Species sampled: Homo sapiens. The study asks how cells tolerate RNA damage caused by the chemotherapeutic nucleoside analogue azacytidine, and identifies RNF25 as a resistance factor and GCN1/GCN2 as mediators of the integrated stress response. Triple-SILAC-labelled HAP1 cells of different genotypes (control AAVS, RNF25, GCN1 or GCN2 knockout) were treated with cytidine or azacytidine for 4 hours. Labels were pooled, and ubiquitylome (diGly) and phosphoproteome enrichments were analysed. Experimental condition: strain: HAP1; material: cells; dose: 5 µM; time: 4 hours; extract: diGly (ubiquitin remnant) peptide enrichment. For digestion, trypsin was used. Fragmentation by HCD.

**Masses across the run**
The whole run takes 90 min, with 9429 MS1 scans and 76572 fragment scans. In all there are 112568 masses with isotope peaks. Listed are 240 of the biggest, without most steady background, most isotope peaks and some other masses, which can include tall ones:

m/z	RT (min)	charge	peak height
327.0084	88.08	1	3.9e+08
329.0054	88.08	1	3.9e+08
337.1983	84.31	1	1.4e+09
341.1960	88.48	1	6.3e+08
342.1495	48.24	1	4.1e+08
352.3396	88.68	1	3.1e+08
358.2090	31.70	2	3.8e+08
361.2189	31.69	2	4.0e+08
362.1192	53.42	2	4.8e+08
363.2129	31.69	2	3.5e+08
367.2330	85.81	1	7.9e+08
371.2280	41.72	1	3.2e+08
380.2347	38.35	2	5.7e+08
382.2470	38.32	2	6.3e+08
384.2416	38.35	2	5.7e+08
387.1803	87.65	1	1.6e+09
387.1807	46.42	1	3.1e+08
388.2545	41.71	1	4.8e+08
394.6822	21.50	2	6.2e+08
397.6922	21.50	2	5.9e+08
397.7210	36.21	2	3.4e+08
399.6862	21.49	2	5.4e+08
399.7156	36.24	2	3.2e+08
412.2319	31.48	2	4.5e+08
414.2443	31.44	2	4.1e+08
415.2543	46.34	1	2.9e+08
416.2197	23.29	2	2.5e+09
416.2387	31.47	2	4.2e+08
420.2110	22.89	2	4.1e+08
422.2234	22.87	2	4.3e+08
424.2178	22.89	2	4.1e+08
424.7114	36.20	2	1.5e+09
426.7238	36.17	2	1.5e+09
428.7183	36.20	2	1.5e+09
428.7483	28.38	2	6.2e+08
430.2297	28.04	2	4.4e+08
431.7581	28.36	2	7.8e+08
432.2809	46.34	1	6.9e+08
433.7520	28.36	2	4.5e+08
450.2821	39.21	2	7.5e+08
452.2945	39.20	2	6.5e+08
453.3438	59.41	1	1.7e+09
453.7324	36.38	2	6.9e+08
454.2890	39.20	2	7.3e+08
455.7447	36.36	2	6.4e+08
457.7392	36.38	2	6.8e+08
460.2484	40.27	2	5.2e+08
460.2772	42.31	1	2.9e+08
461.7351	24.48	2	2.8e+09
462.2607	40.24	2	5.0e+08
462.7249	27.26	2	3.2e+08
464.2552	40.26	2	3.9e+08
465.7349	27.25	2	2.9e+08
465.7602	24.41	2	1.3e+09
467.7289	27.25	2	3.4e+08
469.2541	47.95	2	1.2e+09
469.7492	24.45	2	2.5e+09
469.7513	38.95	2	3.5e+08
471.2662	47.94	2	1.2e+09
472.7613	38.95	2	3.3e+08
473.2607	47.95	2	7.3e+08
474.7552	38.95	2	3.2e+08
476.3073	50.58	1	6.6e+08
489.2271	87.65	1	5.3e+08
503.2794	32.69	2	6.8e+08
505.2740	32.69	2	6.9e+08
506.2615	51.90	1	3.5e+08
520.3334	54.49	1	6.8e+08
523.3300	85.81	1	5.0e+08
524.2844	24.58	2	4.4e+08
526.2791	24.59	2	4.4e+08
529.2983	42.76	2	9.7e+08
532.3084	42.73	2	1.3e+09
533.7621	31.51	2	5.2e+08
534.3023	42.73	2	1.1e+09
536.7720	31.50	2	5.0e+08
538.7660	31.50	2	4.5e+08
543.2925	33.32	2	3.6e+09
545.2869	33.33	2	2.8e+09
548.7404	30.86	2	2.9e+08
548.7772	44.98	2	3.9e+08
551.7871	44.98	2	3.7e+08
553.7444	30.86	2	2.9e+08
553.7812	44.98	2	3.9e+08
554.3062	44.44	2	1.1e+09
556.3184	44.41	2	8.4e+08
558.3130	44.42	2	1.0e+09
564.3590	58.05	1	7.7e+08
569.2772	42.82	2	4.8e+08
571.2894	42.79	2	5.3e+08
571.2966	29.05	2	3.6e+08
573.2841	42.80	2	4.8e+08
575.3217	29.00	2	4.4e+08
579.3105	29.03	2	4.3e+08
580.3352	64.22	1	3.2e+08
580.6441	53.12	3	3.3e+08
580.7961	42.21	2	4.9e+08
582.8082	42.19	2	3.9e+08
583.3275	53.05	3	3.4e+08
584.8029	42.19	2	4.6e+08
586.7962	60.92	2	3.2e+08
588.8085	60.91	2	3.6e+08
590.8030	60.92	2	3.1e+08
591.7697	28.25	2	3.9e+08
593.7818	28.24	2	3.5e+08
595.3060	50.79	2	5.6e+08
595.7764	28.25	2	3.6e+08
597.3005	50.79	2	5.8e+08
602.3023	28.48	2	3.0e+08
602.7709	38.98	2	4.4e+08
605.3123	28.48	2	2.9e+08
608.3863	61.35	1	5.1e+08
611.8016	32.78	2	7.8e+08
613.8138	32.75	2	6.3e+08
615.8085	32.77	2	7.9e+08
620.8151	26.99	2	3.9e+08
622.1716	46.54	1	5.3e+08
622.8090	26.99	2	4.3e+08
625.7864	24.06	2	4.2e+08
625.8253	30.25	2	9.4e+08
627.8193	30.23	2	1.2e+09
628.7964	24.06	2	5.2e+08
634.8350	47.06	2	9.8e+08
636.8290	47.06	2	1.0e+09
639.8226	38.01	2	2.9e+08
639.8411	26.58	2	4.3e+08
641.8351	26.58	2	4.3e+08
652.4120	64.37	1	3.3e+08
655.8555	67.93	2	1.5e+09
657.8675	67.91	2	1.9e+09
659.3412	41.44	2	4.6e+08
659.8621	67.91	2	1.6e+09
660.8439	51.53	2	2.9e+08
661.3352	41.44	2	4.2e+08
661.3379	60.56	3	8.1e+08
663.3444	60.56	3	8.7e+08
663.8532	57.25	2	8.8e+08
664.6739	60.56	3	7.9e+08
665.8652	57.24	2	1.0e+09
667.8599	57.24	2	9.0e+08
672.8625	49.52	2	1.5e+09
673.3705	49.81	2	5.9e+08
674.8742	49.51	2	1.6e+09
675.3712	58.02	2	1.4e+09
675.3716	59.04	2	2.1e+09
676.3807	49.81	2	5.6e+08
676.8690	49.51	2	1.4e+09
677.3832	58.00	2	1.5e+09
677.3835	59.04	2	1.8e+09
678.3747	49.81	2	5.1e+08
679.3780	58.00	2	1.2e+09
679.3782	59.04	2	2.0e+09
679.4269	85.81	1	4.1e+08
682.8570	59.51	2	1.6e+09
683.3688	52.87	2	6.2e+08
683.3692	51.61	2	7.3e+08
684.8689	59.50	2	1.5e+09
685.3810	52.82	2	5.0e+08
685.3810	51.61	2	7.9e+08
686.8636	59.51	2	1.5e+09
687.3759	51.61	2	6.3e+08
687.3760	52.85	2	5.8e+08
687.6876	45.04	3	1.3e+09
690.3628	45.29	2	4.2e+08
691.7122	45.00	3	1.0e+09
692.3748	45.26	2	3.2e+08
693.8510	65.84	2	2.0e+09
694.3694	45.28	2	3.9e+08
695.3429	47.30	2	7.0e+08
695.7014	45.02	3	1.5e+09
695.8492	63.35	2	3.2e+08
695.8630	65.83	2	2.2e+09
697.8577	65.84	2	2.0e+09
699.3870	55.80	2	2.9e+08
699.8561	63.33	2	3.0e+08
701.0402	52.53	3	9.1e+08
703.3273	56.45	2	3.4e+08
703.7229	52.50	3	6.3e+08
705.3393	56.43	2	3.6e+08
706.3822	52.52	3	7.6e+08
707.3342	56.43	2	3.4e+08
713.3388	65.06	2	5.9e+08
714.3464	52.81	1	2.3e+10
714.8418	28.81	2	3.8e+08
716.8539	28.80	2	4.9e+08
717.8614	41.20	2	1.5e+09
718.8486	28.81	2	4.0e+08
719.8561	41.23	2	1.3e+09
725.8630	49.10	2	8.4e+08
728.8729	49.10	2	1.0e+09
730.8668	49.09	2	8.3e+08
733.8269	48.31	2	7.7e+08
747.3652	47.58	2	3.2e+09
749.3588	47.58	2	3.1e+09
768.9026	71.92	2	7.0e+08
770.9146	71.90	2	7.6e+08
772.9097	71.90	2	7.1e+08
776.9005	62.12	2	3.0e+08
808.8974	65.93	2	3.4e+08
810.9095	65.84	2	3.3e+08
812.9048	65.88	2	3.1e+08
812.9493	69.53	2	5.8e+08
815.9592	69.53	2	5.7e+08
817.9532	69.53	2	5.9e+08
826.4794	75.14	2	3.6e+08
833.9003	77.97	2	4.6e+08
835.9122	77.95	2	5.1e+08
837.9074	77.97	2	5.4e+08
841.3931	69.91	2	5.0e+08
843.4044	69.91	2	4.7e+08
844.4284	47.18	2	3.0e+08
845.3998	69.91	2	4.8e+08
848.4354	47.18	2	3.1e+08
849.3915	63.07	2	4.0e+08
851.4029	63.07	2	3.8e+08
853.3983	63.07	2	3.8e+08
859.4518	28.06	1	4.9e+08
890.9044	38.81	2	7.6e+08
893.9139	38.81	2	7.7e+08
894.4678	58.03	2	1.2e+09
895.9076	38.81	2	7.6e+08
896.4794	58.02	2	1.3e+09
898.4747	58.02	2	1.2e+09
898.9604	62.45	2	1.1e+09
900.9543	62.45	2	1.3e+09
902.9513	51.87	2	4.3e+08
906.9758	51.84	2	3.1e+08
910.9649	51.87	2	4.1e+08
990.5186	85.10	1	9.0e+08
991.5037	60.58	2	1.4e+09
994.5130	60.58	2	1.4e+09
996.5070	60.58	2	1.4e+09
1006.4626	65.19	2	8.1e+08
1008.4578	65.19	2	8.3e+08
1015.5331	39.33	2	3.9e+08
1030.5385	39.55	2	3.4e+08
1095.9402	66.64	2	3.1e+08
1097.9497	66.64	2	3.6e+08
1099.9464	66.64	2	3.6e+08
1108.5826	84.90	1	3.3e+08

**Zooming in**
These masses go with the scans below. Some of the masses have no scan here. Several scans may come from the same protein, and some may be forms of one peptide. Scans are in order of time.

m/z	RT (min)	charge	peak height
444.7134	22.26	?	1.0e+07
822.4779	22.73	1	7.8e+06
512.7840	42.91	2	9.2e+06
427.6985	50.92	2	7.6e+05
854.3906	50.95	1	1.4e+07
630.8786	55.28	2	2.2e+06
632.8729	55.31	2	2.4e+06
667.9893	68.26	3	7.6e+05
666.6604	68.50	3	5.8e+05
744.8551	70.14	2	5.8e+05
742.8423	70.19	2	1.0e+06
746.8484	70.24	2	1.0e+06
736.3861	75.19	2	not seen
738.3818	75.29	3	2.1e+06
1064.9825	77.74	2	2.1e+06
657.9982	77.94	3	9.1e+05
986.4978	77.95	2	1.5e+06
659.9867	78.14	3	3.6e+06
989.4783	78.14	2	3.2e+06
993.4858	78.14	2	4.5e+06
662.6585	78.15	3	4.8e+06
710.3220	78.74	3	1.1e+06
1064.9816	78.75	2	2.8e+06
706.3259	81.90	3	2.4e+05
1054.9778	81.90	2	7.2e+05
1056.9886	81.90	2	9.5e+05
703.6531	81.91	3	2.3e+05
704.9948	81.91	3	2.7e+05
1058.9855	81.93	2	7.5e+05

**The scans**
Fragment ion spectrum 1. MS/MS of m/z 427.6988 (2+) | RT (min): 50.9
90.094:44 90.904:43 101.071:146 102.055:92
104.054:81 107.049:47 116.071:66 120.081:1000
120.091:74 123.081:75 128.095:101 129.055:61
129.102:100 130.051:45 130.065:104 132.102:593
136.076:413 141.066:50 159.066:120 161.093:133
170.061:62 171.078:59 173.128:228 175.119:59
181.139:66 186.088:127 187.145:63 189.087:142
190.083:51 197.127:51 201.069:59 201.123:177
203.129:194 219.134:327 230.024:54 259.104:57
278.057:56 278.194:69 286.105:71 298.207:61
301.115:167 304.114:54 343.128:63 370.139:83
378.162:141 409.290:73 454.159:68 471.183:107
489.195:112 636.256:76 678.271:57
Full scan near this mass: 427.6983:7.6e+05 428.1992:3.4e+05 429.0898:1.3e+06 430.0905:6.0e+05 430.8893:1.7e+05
Labelled peaks: imm Q (101.07), imm F (120.08), y1+ (132.10), a2+ (161.09), b2-H2O+ (171.08), internal GQ (186.09), b2+ (189.09), y2-H2O+ (201.12), y2+ (219.13), b3-H2O+ (286.11), internal DGQ (301.12), b3+ (304.11), b4-H2O+ (343.13), b5-H2O+ (471.18), b5+ (489.20), b6+ (636.26)
Likeliest peptide: TSDGQFSL (very strong, 98%)
From: Zinc finger protein 740 (ZNF740, Q8NDX6)

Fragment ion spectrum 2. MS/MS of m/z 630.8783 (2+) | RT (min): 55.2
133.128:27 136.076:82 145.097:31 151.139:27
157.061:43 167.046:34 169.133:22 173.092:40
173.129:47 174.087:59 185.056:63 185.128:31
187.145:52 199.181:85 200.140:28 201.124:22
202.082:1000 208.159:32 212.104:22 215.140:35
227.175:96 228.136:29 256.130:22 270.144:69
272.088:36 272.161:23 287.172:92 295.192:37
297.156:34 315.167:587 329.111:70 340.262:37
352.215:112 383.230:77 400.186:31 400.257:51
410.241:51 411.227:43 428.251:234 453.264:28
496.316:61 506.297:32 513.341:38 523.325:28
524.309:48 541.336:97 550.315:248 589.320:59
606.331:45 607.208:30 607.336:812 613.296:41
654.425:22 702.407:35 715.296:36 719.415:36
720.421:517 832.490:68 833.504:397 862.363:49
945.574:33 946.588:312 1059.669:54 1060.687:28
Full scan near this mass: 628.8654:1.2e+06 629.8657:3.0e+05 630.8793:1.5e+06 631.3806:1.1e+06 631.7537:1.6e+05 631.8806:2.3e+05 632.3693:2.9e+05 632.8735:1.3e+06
Labelled peaks: y1-H2O+ (133.13), y1+ (151.14), a2+ (174.09), b2-NH3+ (185.06), internal IL-CO (199.18), internal NI-CO (200.14), b2+ (202.08), y2+ (208.16), internal IL (227.18), internal NI (228.14), internal GPT (256.13), a3+ (287.17), y3+ (295.19), b3-H2O+ (297.16), b3+ (315.17), internal ILL (340.26), y4+ (352.22), internal PTGSG (400.19), a4+ (400.26), b4-H2O+ (410.24), b4-NH3+ (411.23), b4+ (428.25), y5+ (453.26), a5+ (513.34), b5-H2O+ (523.33), b5-NH3+ (524.31), b5+ (541.34), y6+ (550.32), y7-H2O+ (589.32), y7+ (607.34), b6+ (654.43), y8-H2O+ (702.41), y8+ (720.42), y9+ (833.50), y10+ (946.59), y11+ (1059.67)
Likeliest peptide: SNILLLGPTGSGK[Label:2H(4)] (very strong, 99%)
From: ATP-dependent clpX-like chaperone, mitochondrial (CLPX, O76031)

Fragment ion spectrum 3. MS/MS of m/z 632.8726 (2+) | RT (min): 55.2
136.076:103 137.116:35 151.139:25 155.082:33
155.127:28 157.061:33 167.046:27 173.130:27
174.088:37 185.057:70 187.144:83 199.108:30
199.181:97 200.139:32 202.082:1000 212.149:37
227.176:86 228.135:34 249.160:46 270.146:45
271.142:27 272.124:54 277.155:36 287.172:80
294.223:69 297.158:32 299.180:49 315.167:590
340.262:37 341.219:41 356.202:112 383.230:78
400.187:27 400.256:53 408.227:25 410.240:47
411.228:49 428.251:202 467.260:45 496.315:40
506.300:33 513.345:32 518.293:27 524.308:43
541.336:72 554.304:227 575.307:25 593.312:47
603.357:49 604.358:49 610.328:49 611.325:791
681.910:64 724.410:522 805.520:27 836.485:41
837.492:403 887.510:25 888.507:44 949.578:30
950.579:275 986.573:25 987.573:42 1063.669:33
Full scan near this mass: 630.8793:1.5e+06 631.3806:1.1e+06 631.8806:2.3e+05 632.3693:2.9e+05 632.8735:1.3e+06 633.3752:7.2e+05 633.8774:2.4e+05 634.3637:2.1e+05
Compared with scan 2, the neutral mass is about 3.99 Da heavier. Recurring here: scan 2's b2+, b3+, b4+ and b5+. Moved by the same mass: scan 2's y1+ to 155.13, y2+ to 212.15, y3+ to 299.18, y4+ to 356.20, y6+ to 554.30.
Labelled peaks: y1-H2O+ (137.12), internal GP (155.08), y1+ (155.13), a2+ (174.09), b2-NH3+ (185.06), internal PT (199.11), internal IL-CO (199.18), internal NI-CO (200.14), b2+ (202.08), y2+ (212.15), internal IL (227.18), internal NI (228.14), a3+ (287.17), b3-H2O+ (297.16), y3+ (299.18), b3+ (315.17), internal ILL (340.26), internal NIL (341.22), y4+ (356.20), a4+ (400.26), b4-H2O+ (410.24), b4-NH3+ (411.23), b4+ (428.25), b5-NH3+ (524.31), b5+ (541.34), y6+ (554.30), y7-H2O+ (593.31), y7+ (611.33), y8+ (724.41), y9+ (837.49), y10+ (950.58), y11+ (1063.67)
Likeliest peptide: SNILLLGPTGSGK[Label:13C(6)15N(2)] (very strong, 99%)
From: ATP-dependent clpX-like chaperone, mitochondrial (CLPX, O76031)

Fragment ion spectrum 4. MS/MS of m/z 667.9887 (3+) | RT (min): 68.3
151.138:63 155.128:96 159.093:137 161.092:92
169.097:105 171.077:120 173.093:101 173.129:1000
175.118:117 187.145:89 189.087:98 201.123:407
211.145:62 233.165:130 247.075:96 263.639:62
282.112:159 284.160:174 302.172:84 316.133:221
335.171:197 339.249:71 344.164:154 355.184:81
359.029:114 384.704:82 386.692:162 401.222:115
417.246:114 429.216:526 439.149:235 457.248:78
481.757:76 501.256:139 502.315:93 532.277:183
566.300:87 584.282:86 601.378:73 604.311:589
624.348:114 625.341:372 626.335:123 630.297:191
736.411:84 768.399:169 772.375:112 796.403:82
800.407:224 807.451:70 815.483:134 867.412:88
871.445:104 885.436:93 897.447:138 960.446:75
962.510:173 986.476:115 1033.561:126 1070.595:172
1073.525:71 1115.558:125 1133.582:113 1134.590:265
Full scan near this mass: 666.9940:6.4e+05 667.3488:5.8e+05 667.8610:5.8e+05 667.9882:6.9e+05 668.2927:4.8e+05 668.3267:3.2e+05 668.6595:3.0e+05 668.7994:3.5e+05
Labelled peaks: y1+ (155.13), imm W (159.09), a2+ (161.09), b2-H2O+ (171.08), b2+ (189.09), b3-H2O+ (284.16), b3+ (302.17), y4+ (501.26), y5-CH4SO+ (566.30), y5+ (630.30), y7-CH4SO+ (736.41), b8-H2O+ (796.40), y7+ (800.41), y8-CH4SO+ (807.45), y8+ (871.45), b9+ (885.44), y9+ (986.48)
Likeliest peptide: TSLPAWSAAMDAGLEAM[Oxidation]QK[Label:13C(6)15N(2)] (very strong, 99%)
From: Triokinase/FMN cyclase (TKFC, Q3LXA3)

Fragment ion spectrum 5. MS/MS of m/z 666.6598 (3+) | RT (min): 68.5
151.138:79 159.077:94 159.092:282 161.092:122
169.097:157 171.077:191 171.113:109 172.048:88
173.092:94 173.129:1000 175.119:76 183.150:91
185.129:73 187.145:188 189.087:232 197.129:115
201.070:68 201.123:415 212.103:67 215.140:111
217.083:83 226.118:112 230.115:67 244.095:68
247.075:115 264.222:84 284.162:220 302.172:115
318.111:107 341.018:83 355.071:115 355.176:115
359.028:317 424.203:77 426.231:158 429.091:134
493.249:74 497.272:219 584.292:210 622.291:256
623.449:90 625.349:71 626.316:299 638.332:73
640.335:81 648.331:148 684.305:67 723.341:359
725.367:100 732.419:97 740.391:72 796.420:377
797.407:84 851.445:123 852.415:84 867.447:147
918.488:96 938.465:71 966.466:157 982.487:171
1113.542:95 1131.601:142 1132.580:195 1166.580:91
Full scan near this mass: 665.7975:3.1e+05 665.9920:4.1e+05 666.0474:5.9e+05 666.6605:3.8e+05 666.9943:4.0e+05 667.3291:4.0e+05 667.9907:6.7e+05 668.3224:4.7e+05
Relative to scan 4, this peptide measures about 3.99 Da lighter. Shared peaks include scan 4's b2+ and b3+. Shifted by that mass: that scan's y1+ to 151.14, y4+ to 497.27, y5+ to 626.32, y7+ to 796.42, y8+ to 867.45.
Labelled peaks: y1+ (151.14), imm W (159.09), a2+ (161.09), b2-H2O+ (171.08), b2+ (189.09), internal SAA-H2O (212.10), internal SAA (230.12), internal DAG (244.10), b3-H2O+ (284.16), b3+ (302.17), internal AMD (318.11), internal PAW (355.18), y3+ (426.23), y4+ (497.27), y5+ (626.32), b6-H2O+ (638.33), b7-H2O+ (725.37), y7-CH4SO+ (732.42), y7+ (796.42), y8+ (867.45), y9-CH4SO+ (918.49), y9+ (982.49), y10+ (1113.54)
Likeliest peptide: TSLPAWSAAMDAGLEAM[Oxidation]QK[Label:2H(4)] (very strong, 99%)
From: Triokinase/FMN cyclase (TKFC, Q3LXA3)

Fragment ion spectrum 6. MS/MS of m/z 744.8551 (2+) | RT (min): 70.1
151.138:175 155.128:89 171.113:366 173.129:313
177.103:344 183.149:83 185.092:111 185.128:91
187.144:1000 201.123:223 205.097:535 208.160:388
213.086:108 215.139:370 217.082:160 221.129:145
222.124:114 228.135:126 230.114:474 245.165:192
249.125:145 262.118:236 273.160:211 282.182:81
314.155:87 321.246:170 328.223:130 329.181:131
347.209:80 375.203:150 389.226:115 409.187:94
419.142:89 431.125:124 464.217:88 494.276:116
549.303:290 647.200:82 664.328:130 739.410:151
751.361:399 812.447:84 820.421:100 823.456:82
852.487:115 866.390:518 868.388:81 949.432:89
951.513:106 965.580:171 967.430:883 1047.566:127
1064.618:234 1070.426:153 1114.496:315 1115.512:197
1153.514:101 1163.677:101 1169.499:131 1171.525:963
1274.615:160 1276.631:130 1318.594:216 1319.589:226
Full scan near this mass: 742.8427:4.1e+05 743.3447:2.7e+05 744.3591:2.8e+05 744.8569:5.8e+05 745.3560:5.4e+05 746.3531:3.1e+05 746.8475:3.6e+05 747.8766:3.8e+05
Labelled peaks: y1+ (151.14), b2+ (171.11), y2+ (208.16), y3+ (321.25), a4+ (347.21), b4+ (375.20), internal TDSD (419.14), internal SDC[+125.0477] (431.13), y4+ (549.30), y5+ (664.33), y6+ (751.36), y7+ (866.39), y8-H2O+ (949.43), y8+ (967.43), y9+ (1114.50), y10-H2O+ (1153.51), y10+ (1171.53), y11+ (1318.59), y11+ M+1 (1319.59)
Likeliest peptide: GIFGFTDSDC[+125.0477]IGK[+4.0251] (strong, 90%)
From: Tryptophan--tRNA ligase, cytoplasmic (WARS1, P23381)

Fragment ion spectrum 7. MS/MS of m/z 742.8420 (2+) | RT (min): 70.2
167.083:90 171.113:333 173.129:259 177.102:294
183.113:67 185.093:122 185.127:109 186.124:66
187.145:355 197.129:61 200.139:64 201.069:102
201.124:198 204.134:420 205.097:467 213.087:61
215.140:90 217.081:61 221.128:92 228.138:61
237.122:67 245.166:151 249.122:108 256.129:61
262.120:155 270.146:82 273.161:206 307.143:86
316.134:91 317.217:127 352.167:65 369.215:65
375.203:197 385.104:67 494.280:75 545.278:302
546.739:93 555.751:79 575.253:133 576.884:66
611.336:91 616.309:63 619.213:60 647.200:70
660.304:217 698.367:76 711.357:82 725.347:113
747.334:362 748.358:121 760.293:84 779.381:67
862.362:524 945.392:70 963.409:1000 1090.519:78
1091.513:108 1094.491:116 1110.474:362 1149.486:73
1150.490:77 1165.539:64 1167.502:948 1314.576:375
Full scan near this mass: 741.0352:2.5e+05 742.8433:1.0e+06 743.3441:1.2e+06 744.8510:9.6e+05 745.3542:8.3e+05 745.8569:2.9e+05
Compared with scan 6, this peptide measures about 4.03 Da lighter. Recurring here: that scan's b2+ and b4+. Moved by the same mass: scan 6's y2+ to 204.13, y3+ to 317.22, y4+ to 545.28, y5+ to 660.30, y6+ to 747.33.
Labelled peaks: b2+ (171.11), internal FG-CO (177.10), y2-H2O+ (186.12), y2+ (204.13), internal FG (205.10), internal TD (217.08), internal FT-CO (221.13), internal FT (249.12), y3+ (317.22), internal FGF (352.17), b4+ (375.20), y4+ (545.28), y9-H2O++ (546.74), y9++ (555.75), y10-H2O++ (575.25), y5+ (660.30), y6+ (747.33), y7+ (862.36), y8-H2O+ (945.39), y8+ (963.41), y9+ (1110.47), y10-H2O+ (1149.49), y10-NH3+ (1150.49), y10+ (1167.50), y11+ (1314.58)
Likeliest peptide: GIFGFTDSDC[+125.0477]IGK (strong, 90%)
From: Tryptophan--tRNA ligase, cytoplasmic (WARS1, P23381)

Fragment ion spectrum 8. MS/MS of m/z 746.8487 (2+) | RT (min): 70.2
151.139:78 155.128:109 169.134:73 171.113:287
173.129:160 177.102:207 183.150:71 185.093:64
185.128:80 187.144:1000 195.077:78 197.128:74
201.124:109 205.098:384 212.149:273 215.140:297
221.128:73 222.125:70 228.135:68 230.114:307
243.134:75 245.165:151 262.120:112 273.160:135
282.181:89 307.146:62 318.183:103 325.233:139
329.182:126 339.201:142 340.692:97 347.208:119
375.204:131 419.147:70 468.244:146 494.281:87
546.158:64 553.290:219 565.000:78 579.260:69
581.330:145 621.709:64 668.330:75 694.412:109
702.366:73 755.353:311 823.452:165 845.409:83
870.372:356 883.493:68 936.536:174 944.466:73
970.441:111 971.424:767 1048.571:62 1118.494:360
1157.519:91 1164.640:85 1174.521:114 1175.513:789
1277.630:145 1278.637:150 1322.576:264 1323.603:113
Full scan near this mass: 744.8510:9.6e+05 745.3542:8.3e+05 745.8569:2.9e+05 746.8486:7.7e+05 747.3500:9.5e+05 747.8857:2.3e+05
Compared with scan 7, this peptide measures about 8.01 Da heavier. Shared peaks include that scan's b2+ and b4+. Moved by the same mass: scan 7's y2+ to 212.15, y3+ to 325.23, y4+ to 553.29, y6+ to 755.35, y7+ to 870.37.
Labelled peaks: y1+ (155.13), b2+ (171.11), y2+ (212.15), b3+ (318.18), y3+ (325.23), a4+ (347.21), b4+ (375.20), y4+ (553.29), y10-H2O++ (579.26), y6+ (755.35), y7+ (870.37), y8+ (971.42), y9+ (1118.49), y10+ (1175.51), y11+ (1322.58)
Likeliest peptide: GIFGFTDSDC[+125.0477]IGK[+8.0142] (strong, 90%)
From: Tryptophan--tRNA ligase, cytoplasmic (WARS1, P23381)

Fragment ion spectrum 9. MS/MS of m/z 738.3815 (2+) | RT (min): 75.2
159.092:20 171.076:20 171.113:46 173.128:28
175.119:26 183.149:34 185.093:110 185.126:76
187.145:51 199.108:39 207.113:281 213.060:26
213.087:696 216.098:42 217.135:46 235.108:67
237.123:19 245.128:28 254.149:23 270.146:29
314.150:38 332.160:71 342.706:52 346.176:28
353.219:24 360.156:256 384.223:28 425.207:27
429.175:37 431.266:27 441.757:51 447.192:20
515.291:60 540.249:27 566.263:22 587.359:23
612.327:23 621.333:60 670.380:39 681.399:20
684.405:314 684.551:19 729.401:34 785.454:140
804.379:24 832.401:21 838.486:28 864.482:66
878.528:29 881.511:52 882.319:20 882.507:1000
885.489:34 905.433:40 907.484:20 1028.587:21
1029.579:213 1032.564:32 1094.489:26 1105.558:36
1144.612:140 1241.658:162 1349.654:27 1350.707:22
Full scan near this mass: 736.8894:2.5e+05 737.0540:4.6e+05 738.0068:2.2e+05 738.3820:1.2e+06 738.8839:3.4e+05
Labelled peaks: internal PT-CO (171.11), internal PD-CO (185.09), y1+ (185.13), internal PT (199.11), a2+ (207.11), internal PD (213.09), internal FP-CO (217.14), b2+ (235.11), internal FP (245.13), internal PGV (254.15), b3-H2O+ (314.15), b3+ (332.16), y6++ (342.71), internal FPT (346.18), internal PGVV (353.22), internal FPD (360.16), y7-H2O++ (384.22), b4-H2O+ (429.18), y3+ (431.27), y8++ (441.76), b4+ (447.19), y9++ (515.29), y5+ (587.36), y11-H2O++ (612.33), y11++ (621.33), y6+ (684.41), y7+ (785.45), y8+ (882.51), y9+ (1029.58), y10+ (1144.61), y11+ (1241.66)
Likeliest peptide: SFPDFPTPGVVFR[Label:13C(6)15N(4)] (very strong, 99%)
From: Adenine phosphoribosyltransferase (APRT, P07741)

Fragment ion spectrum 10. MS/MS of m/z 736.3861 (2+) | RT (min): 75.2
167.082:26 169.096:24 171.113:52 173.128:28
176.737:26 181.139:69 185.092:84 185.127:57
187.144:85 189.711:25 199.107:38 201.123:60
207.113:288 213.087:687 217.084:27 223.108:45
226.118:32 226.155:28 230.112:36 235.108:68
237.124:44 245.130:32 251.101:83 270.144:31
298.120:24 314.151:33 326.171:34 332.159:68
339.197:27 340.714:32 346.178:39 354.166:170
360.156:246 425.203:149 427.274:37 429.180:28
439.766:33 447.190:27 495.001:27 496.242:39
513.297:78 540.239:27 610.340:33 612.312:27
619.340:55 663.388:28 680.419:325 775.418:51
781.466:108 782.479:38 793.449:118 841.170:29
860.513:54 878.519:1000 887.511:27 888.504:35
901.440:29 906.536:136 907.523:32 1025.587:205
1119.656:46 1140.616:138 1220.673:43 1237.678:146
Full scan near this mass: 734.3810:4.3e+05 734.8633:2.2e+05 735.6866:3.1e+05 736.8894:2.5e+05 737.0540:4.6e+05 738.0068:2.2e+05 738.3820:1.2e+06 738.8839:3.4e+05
Relative to scan 9, this peptide measures about 3.99 Da lighter. The peaks in common include that scan's b2+, b3+ and b4+. Moved by the same mass, divided by the ion's charge: that scan's y1+ to 181.14, y3+ to 427.27, y6+ to 680.42, y6++ to 340.71, y7+ to 781.47.
Labelled peaks: internal PT-CO (171.11), y1+ (181.14), internal PD-CO (185.09), internal PT (199.11), a2+ (207.11), internal PD (213.09), b2+ (235.11), internal FP (245.13), b3-H2O+ (314.15), b3+ (332.16), y6++ (340.71), internal FPT (346.18), internal FPD (360.16), y3+ (427.27), b4-H2O+ (429.18), y8++ (439.77), b4+ (447.19), y9++ (513.30), y11++ (619.34), y6-NH3+ (663.39), y6+ (680.42), y7+ (781.47), y8-H2O+ (860.51), y8+ (878.52), y9+ (1025.59), y10+ (1140.62), y11+ (1237.68)
Likeliest peptide: SFPDFPTPGVVFR[Label:13C(6)] (very strong, 99%)
From: Adenine phosphoribosyltransferase (APRT, P07741)

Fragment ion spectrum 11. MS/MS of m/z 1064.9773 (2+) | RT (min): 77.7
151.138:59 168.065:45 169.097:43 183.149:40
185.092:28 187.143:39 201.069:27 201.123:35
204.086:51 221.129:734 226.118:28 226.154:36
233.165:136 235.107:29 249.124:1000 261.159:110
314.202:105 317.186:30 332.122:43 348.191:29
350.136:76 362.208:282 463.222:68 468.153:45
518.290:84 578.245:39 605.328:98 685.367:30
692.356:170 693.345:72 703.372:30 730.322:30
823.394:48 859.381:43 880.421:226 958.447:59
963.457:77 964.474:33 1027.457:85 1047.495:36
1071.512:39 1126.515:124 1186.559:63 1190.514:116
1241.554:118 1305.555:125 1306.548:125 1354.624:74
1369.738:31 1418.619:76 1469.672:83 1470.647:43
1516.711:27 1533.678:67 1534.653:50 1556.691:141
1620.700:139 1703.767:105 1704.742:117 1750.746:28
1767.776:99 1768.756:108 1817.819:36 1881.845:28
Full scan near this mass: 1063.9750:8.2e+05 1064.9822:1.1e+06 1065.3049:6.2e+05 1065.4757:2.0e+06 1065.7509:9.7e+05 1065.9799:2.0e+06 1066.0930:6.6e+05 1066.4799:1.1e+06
Labelled peaks: y1+ (151.14), a2+ (221.13), internal FI-CO (233.17), internal FS (235.11), b2+ (249.12), internal FI (261.16), y2+ (314.20), internal FSD-H2O (332.12), internal IFS (348.19), internal FSD (350.14), b3+ (362.21), internal IFSD (463.22), y4+ (518.29), y5+ (605.33), y6+ (692.36), y7+ (823.39), y8+ (880.42), y9-CH4SO+ (963.46), y9+ (1027.46), y10-CH4SO+ (1126.52), y10+ (1190.51), y11-CH4SO+ (1241.55), y11+ (1305.56), b11+ (1306.55), y12-CH4SO+ (1354.62), y12+ (1418.62), y13+ (1533.68), y14-CH4SO+ (1556.69), y14+ (1620.70), y15-CH4SO+ (1703.77), y15-NH3+ (1750.75), y15+ (1767.78)
Likeliest peptide: TFIFSDLDYM[Oxidation]GMSSGFYK[Label:2H(4)] (very strong, 99%)
From: Tryptophan--tRNA ligase, cytoplasmic (WARS1, P23381)

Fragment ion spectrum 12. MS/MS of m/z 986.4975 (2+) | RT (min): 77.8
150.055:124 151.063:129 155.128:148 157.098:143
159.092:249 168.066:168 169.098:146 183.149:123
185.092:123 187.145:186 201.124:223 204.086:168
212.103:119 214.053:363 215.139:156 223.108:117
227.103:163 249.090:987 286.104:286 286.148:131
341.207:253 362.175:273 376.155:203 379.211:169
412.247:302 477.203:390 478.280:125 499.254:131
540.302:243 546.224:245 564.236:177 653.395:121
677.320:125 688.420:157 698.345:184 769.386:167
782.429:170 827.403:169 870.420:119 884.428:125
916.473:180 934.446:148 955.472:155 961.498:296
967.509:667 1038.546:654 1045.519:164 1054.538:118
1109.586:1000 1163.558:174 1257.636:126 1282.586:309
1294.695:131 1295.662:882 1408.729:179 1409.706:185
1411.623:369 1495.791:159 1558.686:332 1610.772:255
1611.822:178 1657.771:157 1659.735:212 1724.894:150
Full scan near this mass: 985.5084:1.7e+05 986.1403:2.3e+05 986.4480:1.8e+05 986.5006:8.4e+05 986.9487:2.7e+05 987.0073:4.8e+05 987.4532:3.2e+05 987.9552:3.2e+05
Labelled peaks: y1+ (155.13), imm W (159.09), b2-CH4SO+ (185.09), internal SL (201.12), b2+ (249.09), y2+ (341.21), b3+ (362.18), internal M[Oxidation]LD (376.16), y3+ (412.25), b4+ (477.20), internal QELQ (499.25), y4+ (540.30), b5-H2O+ (546.22), b5+ (564.24), y5+ (653.40), b6+ (677.32), y6+ (782.43), b8+ (934.45), y8+ (967.51), y9+ (1038.55), y10+ (1109.59), y11+ (1295.66), y13+ (1495.79)
Likeliest peptide: TM[Oxidation]LDSLWAAGQELQAWK[Label:13C(6)15N(2)] (very strong, 99%)
From: Triokinase/FMN cyclase (TKFC, Q3LXA3)

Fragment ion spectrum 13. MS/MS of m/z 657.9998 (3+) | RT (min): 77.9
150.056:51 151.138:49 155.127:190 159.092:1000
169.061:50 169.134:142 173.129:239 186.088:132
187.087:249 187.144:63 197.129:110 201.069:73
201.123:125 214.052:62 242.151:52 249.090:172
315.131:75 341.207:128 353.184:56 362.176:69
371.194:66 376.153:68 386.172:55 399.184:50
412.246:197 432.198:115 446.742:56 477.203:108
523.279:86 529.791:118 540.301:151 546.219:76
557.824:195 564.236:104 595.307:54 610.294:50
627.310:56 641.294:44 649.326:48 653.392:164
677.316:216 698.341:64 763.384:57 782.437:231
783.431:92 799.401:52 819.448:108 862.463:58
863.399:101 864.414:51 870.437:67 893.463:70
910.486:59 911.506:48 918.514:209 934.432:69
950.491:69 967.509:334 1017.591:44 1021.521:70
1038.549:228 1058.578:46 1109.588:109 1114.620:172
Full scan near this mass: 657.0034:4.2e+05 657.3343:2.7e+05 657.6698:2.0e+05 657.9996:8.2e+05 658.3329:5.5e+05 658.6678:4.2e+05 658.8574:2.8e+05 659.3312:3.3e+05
Same neutral mass as scan 12, at another charge and at about the same time. Shared peaks include that scan's y2+, y3+, y4+, y5+, y6+, y8+, y9+ and y10+.
Labelled peaks: y1+ (155.13), imm W (159.09), internal SL-CO (173.13), internal GQ (186.09), internal SL (201.12), internal LQ (242.15), b2+ (249.09), internal GQE (315.13), y2+ (341.21), internal QEL-H2O (353.18), b3+ (362.18), internal QEL (371.19), internal M[Oxidation]LD (376.15), y3+ (412.25), y7-H2O++ (446.74), b4+ (477.20), y4-NH3+ (523.28), y4+ (540.30), b5-H2O+ (546.22), b5+ (564.24), a6+ (649.33), y5+ (653.39), b6+ (677.32), y6+ (782.44), b7-CH4SO+ (799.40), y15++ (862.46), b7+ (863.40), b8-CH4SO+ (870.44), y7-NH3+ (893.46), y7+ (910.49), b8+ (934.43), y8-NH3+ (950.49), y8+ (967.51), y9-NH3+ (1021.52), y9+ (1038.55), y10+ (1109.59)
Likeliest peptide: TM[Oxidation]LDSLWAAGQELQAWK[Label:13C(6)15N(2)] (very strong, 99%)
From: Triokinase/FMN cyclase (TKFC, Q3LXA3)

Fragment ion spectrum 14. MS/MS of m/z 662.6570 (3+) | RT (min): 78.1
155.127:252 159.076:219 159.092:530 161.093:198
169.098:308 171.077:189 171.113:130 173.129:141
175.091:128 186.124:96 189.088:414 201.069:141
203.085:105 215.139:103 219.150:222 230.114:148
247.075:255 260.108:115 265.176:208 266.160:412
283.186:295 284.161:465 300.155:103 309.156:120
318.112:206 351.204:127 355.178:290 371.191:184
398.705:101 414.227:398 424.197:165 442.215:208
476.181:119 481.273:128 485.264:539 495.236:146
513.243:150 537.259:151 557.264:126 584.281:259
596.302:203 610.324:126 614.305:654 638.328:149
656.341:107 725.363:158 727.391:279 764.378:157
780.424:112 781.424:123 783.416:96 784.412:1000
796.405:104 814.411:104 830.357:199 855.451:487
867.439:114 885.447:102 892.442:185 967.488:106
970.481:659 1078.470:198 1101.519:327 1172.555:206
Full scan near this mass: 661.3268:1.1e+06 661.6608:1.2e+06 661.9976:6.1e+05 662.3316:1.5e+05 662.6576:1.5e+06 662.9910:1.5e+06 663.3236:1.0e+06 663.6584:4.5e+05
Against scan 4, the neutral mass is about 16.00 Da lighter. Recurring here: scan 4's b2+, b9+ and y1+. Moved by the same mass: scan 4's y4+ to 485.26, y5+ to 614.31, y7+ to 784.41, y8+ to 855.45, y9+ to 970.48.
Labelled peaks: y1+ (155.13), internal SA (159.08), imm W (159.09), a2+ (161.09), internal PA (169.10), b2-H2O+ (171.08), internal GL (171.11), internal AM-CO (175.09), b2+ (189.09), internal AM (203.09), internal SAA (230.11), internal MD (247.08), internal MQ (260.11), y2-H2O+ (265.18), y2-NH3+ (266.16), y2+ (283.19), b3-H2O+ (284.16), internal GLE (300.16), internal AMD (318.11), internal PAW (355.18), internal AGLE (371.19), y3+ (414.23), y4+ (485.26), internal PAWSA (513.24), internal PAWSAA (584.28), y5-H2O+ (596.30), y5+ (614.31), b6-H2O+ (638.33), b6+ (656.34), b7-H2O+ (725.36), y6+ (727.39), y7+ (784.41), b8-H2O+ (796.41), b8+ (814.41), y8+ (855.45), b9-H2O+ (867.44), b9+ (885.45), y9+ (970.48), y10+ (1101.52), y11+ (1172.56)
Likeliest peptide: TSLPAWSAAMDAGLEAMQK[Label:13C(6)15N(2)] (very strong, 99%)
From: Triokinase/FMN cyclase (TKFC, Q3LXA3)

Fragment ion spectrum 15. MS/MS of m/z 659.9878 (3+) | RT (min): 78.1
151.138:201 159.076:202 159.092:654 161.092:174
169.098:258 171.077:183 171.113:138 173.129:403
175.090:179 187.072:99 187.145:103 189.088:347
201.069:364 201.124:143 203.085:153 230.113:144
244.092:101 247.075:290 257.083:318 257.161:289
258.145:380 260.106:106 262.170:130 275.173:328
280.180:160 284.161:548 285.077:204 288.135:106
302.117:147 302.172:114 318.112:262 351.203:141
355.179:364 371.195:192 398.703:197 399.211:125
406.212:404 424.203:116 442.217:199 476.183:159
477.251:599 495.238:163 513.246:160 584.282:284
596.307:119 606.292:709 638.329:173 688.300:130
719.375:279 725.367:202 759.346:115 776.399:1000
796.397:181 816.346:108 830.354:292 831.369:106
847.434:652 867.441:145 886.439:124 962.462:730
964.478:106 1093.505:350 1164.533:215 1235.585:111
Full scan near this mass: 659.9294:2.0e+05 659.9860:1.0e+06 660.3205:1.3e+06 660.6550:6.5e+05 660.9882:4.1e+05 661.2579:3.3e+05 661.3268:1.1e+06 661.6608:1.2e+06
Relative to scan 14, the neutral mass is about 8.01 Da lighter. Shared peaks include that scan's b2+. Moved by the same mass: scan 14's y2+ to 275.17, y3+ to 406.21, y4+ to 477.25, y5+ to 606.29, y6+ to 719.38.
Labelled peaks: internal SA (159.08), imm W (159.09), a2+ (161.09), internal PA (169.10), b2-H2O+ (171.08), internal GL (171.11), internal SL-CO (173.13), internal AM-CO (175.09), internal DA (187.07), b2+ (189.09), internal SL (201.12), internal AM (203.09), internal SAA (230.11), internal DAG (244.09), internal MD (247.08), y2-H2O+ (257.16), y2-NH3+ (258.15), internal MQ (260.11), y2+ (275.17), b3-H2O+ (284.16), b3+ (302.17), internal AMD (318.11), internal PAW (355.18), internal AGLE (371.20), y3+ (406.21), y4+ (477.25), internal PAWSA (513.25), internal PAWSAA (584.28), y5+ (606.29), b6-H2O+ (638.33), y6+ (719.38), b7-H2O+ (725.37), y7+ (776.40), b8-H2O+ (796.40), y8+ (847.43), b9-H2O+ (867.44), y17-H2O++ (886.44), y9+ (962.46), y10+ (1093.51), y11+ (1164.53), y12+ (1235.59)
Likeliest peptide: TSLPAWSAAMDAGLEAMQK (very strong, 99%)
From: Triokinase/FMN cyclase (TKFC, Q3LXA3)

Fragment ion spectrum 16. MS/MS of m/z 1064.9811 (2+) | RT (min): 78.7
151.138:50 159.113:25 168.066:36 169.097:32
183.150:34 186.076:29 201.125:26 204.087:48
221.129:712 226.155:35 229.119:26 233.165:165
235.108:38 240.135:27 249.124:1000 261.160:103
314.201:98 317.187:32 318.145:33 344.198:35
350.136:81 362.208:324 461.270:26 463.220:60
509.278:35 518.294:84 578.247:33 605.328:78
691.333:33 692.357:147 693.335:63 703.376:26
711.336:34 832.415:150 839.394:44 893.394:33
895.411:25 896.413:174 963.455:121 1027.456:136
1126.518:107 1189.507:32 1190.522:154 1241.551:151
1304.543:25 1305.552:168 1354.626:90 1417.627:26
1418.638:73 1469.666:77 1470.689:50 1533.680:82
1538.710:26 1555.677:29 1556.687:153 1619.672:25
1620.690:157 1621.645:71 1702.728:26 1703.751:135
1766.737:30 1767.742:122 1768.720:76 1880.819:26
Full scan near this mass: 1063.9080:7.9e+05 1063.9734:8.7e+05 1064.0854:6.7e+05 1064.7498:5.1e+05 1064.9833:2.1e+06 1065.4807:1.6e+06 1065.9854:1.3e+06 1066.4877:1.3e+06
Same precursor as scan 11. A modification may sit on another residue here, which would move the fragments between the two sites. Recurring here: scan 11's y5+, y6+, y9+, y10+, y11+, y12+, y14+ and y15+.
Labelled peaks: y1+ (151.14), internal DL-CO (201.13), a2+ (221.13), internal DL (229.12), internal FI-CO (233.17), internal FS (235.11), b2+ (249.12), internal FI (261.16), y2+ (314.20), b3-H2O+ (344.20), internal FSD (350.14), b3+ (362.21), y3+ (461.27), internal IFSD (463.22), b4+ (509.28), y4+ (518.29), y5+ (605.33), y6+ (692.36), b6-H2O+ (693.34), b6+ (711.34), y8-CH4SO+ (832.42), y7+ (839.39), y8+ (896.41), y9-CH4SO+ (963.46), y9+ (1027.46), y10-CH4SO+ (1126.52), y10+ (1190.52), y11-CH4SO+ (1241.55), y11+ (1305.55), y12-CH4SO+ (1354.63), y12+ (1418.64), y13-CH4SO+ (1469.67), y14-CH4SO+ (1556.69), y14+ (1620.69), y15-CH4SO+ (1703.75), y15+ (1767.74), y16+ (1880.82)
Likeliest peptide: TFIFSDLDYMGM[Oxidation]SSGFYK[Label:2H(4)] (very strong, 99%)
From: Tryptophan--tRNA ligase, cytoplasmic (WARS1, P23381)

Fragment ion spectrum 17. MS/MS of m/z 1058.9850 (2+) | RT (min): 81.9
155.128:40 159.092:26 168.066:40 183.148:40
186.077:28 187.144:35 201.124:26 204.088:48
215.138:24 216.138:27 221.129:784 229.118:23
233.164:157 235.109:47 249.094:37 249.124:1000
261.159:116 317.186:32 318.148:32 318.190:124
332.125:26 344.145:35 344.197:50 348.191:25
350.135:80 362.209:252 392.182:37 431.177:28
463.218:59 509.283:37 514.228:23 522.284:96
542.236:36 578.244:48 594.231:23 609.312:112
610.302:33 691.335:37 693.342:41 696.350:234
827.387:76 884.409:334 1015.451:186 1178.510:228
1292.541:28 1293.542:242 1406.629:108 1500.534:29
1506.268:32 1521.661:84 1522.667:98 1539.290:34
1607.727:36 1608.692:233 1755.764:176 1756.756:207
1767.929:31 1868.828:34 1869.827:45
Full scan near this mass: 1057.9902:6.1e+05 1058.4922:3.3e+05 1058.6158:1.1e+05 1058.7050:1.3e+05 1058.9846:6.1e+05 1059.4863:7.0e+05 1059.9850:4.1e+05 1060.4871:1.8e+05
Compared with scan 11, this peptide measures about 11.98 Da lighter. Shared peaks include scan 11's b2+ and b3+. Moved by the same mass: that scan's y9+ to 1015.45, y10+ to 1178.51, y11+ to 1293.54, y12+ to 1406.63, y13+ to 1521.66.
Labelled peaks: y1+ (155.13), internal DL-CO (201.12), a2+ (221.13), internal DL (229.12), internal FI-CO (233.16), internal FS (235.11), b2+ (249.12), internal FI (261.16), y2+ (318.19), internal FSD-H2O (332.13), internal DLD (344.15), b3-H2O+ (344.20), internal IFS (348.19), internal FSD (350.14), b3+ (362.21), internal LDY (392.18), internal SDLD (431.18), internal IFSD (463.22), b4+ (509.28), y4+ (522.28), y5+ (609.31), y6+ (696.35), y7+ (827.39), y8+ (884.41), y9+ (1015.45), y10+ (1178.51), y11+ (1293.54), y12+ (1406.63), y13+ (1521.66), y13+ M+1 (1522.67), y14+ (1608.69), y15+ (1755.76), y15+ M+1 (1756.76), y16+ (1868.83), y16+ M+1 (1869.83)
Likeliest peptide: TFIFSDLDYMGMSSGFYK[Label:13C(6)15N(2)] (very strong, 99%)
From: Tryptophan--tRNA ligase, cytoplasmic (WARS1, P23381)

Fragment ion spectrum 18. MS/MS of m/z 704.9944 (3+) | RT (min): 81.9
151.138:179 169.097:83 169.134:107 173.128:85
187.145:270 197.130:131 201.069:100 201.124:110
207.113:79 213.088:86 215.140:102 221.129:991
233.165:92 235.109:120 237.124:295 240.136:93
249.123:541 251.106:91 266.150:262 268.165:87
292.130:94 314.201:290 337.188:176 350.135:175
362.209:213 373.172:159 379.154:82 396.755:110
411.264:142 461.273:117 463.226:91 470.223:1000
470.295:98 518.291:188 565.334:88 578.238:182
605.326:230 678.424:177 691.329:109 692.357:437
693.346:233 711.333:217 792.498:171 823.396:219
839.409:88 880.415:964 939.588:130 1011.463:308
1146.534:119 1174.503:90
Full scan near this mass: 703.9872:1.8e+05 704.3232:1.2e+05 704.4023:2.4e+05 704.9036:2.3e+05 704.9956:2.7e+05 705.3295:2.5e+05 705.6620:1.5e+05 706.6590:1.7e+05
Relative to scan 11, this peptide measures about 15.98 Da lighter. Shared peaks include scan 11's b3+, y1+, y2+, y4+, y5+, y6+, y7+ and y8+. Moved by the same mass: scan 11's y9+ to 1011.46.
Labelled peaks: y1+ (151.14), internal FS-CO (207.11), a2+ (221.13), internal FS (235.11), b2+ (249.12), internal SGF (292.13), y2+ (314.20), internal FSD (350.14), b3+ (362.21), y3+ (461.27), y4+ (518.29), y5+ (605.33), y6+ (692.36), b6+ (711.33), y7+ (823.40), y8+ (880.42), y9+ (1011.46), y10+ (1174.50)
Likeliest peptide: TFIFSDLDYMGMSSGFYK[Label:2H(4)] (very strong, 99%)
From: Tryptophan--tRNA ligase, cytoplasmic (WARS1, P23381)

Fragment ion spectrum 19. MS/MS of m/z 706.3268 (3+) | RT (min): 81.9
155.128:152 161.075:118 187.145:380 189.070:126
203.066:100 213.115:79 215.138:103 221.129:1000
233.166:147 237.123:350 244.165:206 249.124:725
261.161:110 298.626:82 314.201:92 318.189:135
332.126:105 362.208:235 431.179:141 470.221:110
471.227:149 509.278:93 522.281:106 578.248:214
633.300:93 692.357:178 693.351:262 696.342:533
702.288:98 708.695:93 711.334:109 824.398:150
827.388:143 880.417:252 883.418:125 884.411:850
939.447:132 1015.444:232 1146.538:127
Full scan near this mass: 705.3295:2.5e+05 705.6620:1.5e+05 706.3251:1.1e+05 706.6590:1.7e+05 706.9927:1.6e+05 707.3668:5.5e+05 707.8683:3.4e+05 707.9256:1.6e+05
The same neutral mass as scan 17, in a different charge state and at about the same time. Shared peaks include that scan's b4+, y1+, y2+, y4+, y6+, y7+, y8+ and y9+.
Labelled peaks: y1+ (155.13), internal MG-CO (161.08), internal MG (189.07), internal SD (203.07), a2+ (221.13), internal FI-CO (233.17), b2+ (249.12), internal FI (261.16), y2+ (318.19), b3+ (362.21), internal SDLD (431.18), b4+ (509.28), y4+ (522.28), y6+ (696.34), b6+ (711.33), y7+ (827.39), y8+ (884.41), b8+ (939.45), y9+ (1015.44)
Likeliest peptide: TFIFSDLDYMGMSSGFYK[Label:13C(6)15N(2)] (very strong, 99%)
From: Tryptophan--tRNA ligase, cytoplasmic (WARS1, P23381)

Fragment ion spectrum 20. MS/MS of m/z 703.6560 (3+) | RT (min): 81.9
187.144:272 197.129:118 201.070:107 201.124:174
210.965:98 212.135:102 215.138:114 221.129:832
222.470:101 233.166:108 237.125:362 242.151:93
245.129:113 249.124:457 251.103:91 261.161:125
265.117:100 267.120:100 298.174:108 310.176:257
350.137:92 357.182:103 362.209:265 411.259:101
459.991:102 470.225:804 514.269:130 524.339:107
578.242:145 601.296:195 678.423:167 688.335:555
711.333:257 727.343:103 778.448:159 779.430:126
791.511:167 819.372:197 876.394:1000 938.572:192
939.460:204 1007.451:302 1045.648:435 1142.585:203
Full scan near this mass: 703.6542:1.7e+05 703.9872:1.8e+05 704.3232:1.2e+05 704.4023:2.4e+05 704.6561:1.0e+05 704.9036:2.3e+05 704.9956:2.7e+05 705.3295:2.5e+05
Against scan 18, this peptide measures about 4.02 Da lighter. Shared peaks include scan 18's b2+, b3+ and b6+. Shifted by that mass: scan 18's y4+ to 514.27, y5+ to 601.30, y6+ to 688.34, y7+ to 819.37, y8+ to 876.39.
Labelled peaks: a2+ (221.13), internal FI-CO (233.17), b2+ (249.12), internal FI (261.16), y2+ (310.18), internal FSD (350.14), b3+ (362.21), y4+ (514.27), y5+ (601.30), y6+ (688.34), b6+ (711.33), y7+ (819.37), y8+ (876.39), b8+ (939.46), y9+ (1007.45)
Likeliest peptide: TFIFSDLDYMGMSSGFYK (strong, 90%)
From: Tryptophan--tRNA ligase, cytoplasmic (WARS1, P23381)

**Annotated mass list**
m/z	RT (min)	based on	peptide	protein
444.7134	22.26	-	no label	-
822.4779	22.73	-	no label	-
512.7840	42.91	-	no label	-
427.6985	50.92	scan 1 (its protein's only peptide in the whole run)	TSDGQFSL	ZNF740 (rests on one peptide)
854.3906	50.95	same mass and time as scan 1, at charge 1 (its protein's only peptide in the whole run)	TSDGQFSL	ZNF740 (rests on one peptide)
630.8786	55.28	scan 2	SNILLLGPTGSGK[Label:2H(4)]	CLPX
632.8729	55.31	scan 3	SNILLLGPTGSGK[Label:13C(6)15N(2)]	CLPX
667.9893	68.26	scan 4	TSLPAWSAAMDAGLEAM[Oxidation]QK[Label:13C(6)15N(2)]	TKFC
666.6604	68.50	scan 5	TSLPAWSAAMDAGLEAM[Oxidation]QK[Label:2H(4)]	TKFC
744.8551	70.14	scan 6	GIFGFTDSDC[+125.0477]IGK[+4.0251]	WARS1
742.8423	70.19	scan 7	GIFGFTDSDC[+125.0477]IGK	WARS1
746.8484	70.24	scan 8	GIFGFTDSDC[+125.0477]IGK[+8.0142]	WARS1
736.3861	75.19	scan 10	SFPDFPTPGVVFR[Label:13C(6)]	APRT
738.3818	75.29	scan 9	SFPDFPTPGVVFR[Label:13C(6)15N(4)]	APRT
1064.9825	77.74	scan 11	TFIFSDLDYM[Oxidation]GMSSGFYK[Label:2H(4)]	WARS1
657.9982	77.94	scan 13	TM[Oxidation]LDSLWAAGQELQAWK[Label:13C(6)15N(2)]	TKFC
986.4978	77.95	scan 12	TM[Oxidation]LDSLWAAGQELQAWK[Label:13C(6)15N(2)]	TKFC
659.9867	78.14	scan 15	TSLPAWSAAMDAGLEAMQK	TKFC
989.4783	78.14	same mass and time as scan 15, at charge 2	TSLPAWSAAMDAGLEAMQK	TKFC
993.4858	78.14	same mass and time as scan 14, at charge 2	TSLPAWSAAMDAGLEAMQK[Label:13C(6)15N(2)]	TKFC
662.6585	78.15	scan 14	TSLPAWSAAMDAGLEAMQK[Label:13C(6)15N(2)]	TKFC
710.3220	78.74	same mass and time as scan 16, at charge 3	TFIFSDLDYMGM[Oxidation]SSGFYK[Label:2H(4)]	WARS1
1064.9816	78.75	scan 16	TFIFSDLDYMGM[Oxidation]SSGFYK[Label:2H(4)]	WARS1
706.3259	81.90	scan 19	TFIFSDLDYMGMSSGFYK[Label:13C(6)15N(2)]	WARS1
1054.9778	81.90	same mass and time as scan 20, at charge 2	TFIFSDLDYMGMSSGFYK	WARS1
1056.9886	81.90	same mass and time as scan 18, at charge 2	TFIFSDLDYMGMSSGFYK[Label:2H(4)]	WARS1
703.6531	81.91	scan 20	TFIFSDLDYMGMSSGFYK	WARS1
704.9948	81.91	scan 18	TFIFSDLDYMGMSSGFYK[Label:2H(4)]	WARS1
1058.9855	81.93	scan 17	TFIFSDLDYMGMSSGFYK[Label:13C(6)15N(2)]	WARS1

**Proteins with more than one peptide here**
- Scans 4, 5, 12, 13, 14 and 15: 2 peptides of Triokinase/FMN cyclase (TKFC, Q3LXA3). These scans cover residues 466-484 and 494-510 of its 575 residues.
- Scans 6, 7, 8, 11, 16, 17, 18, 19 and 20: 2 peptides of Tryptophan--tRNA ligase, cytoplasmic (WARS1, P23381). These scans cover residues 232-249 and 265-277 of its 471 residues.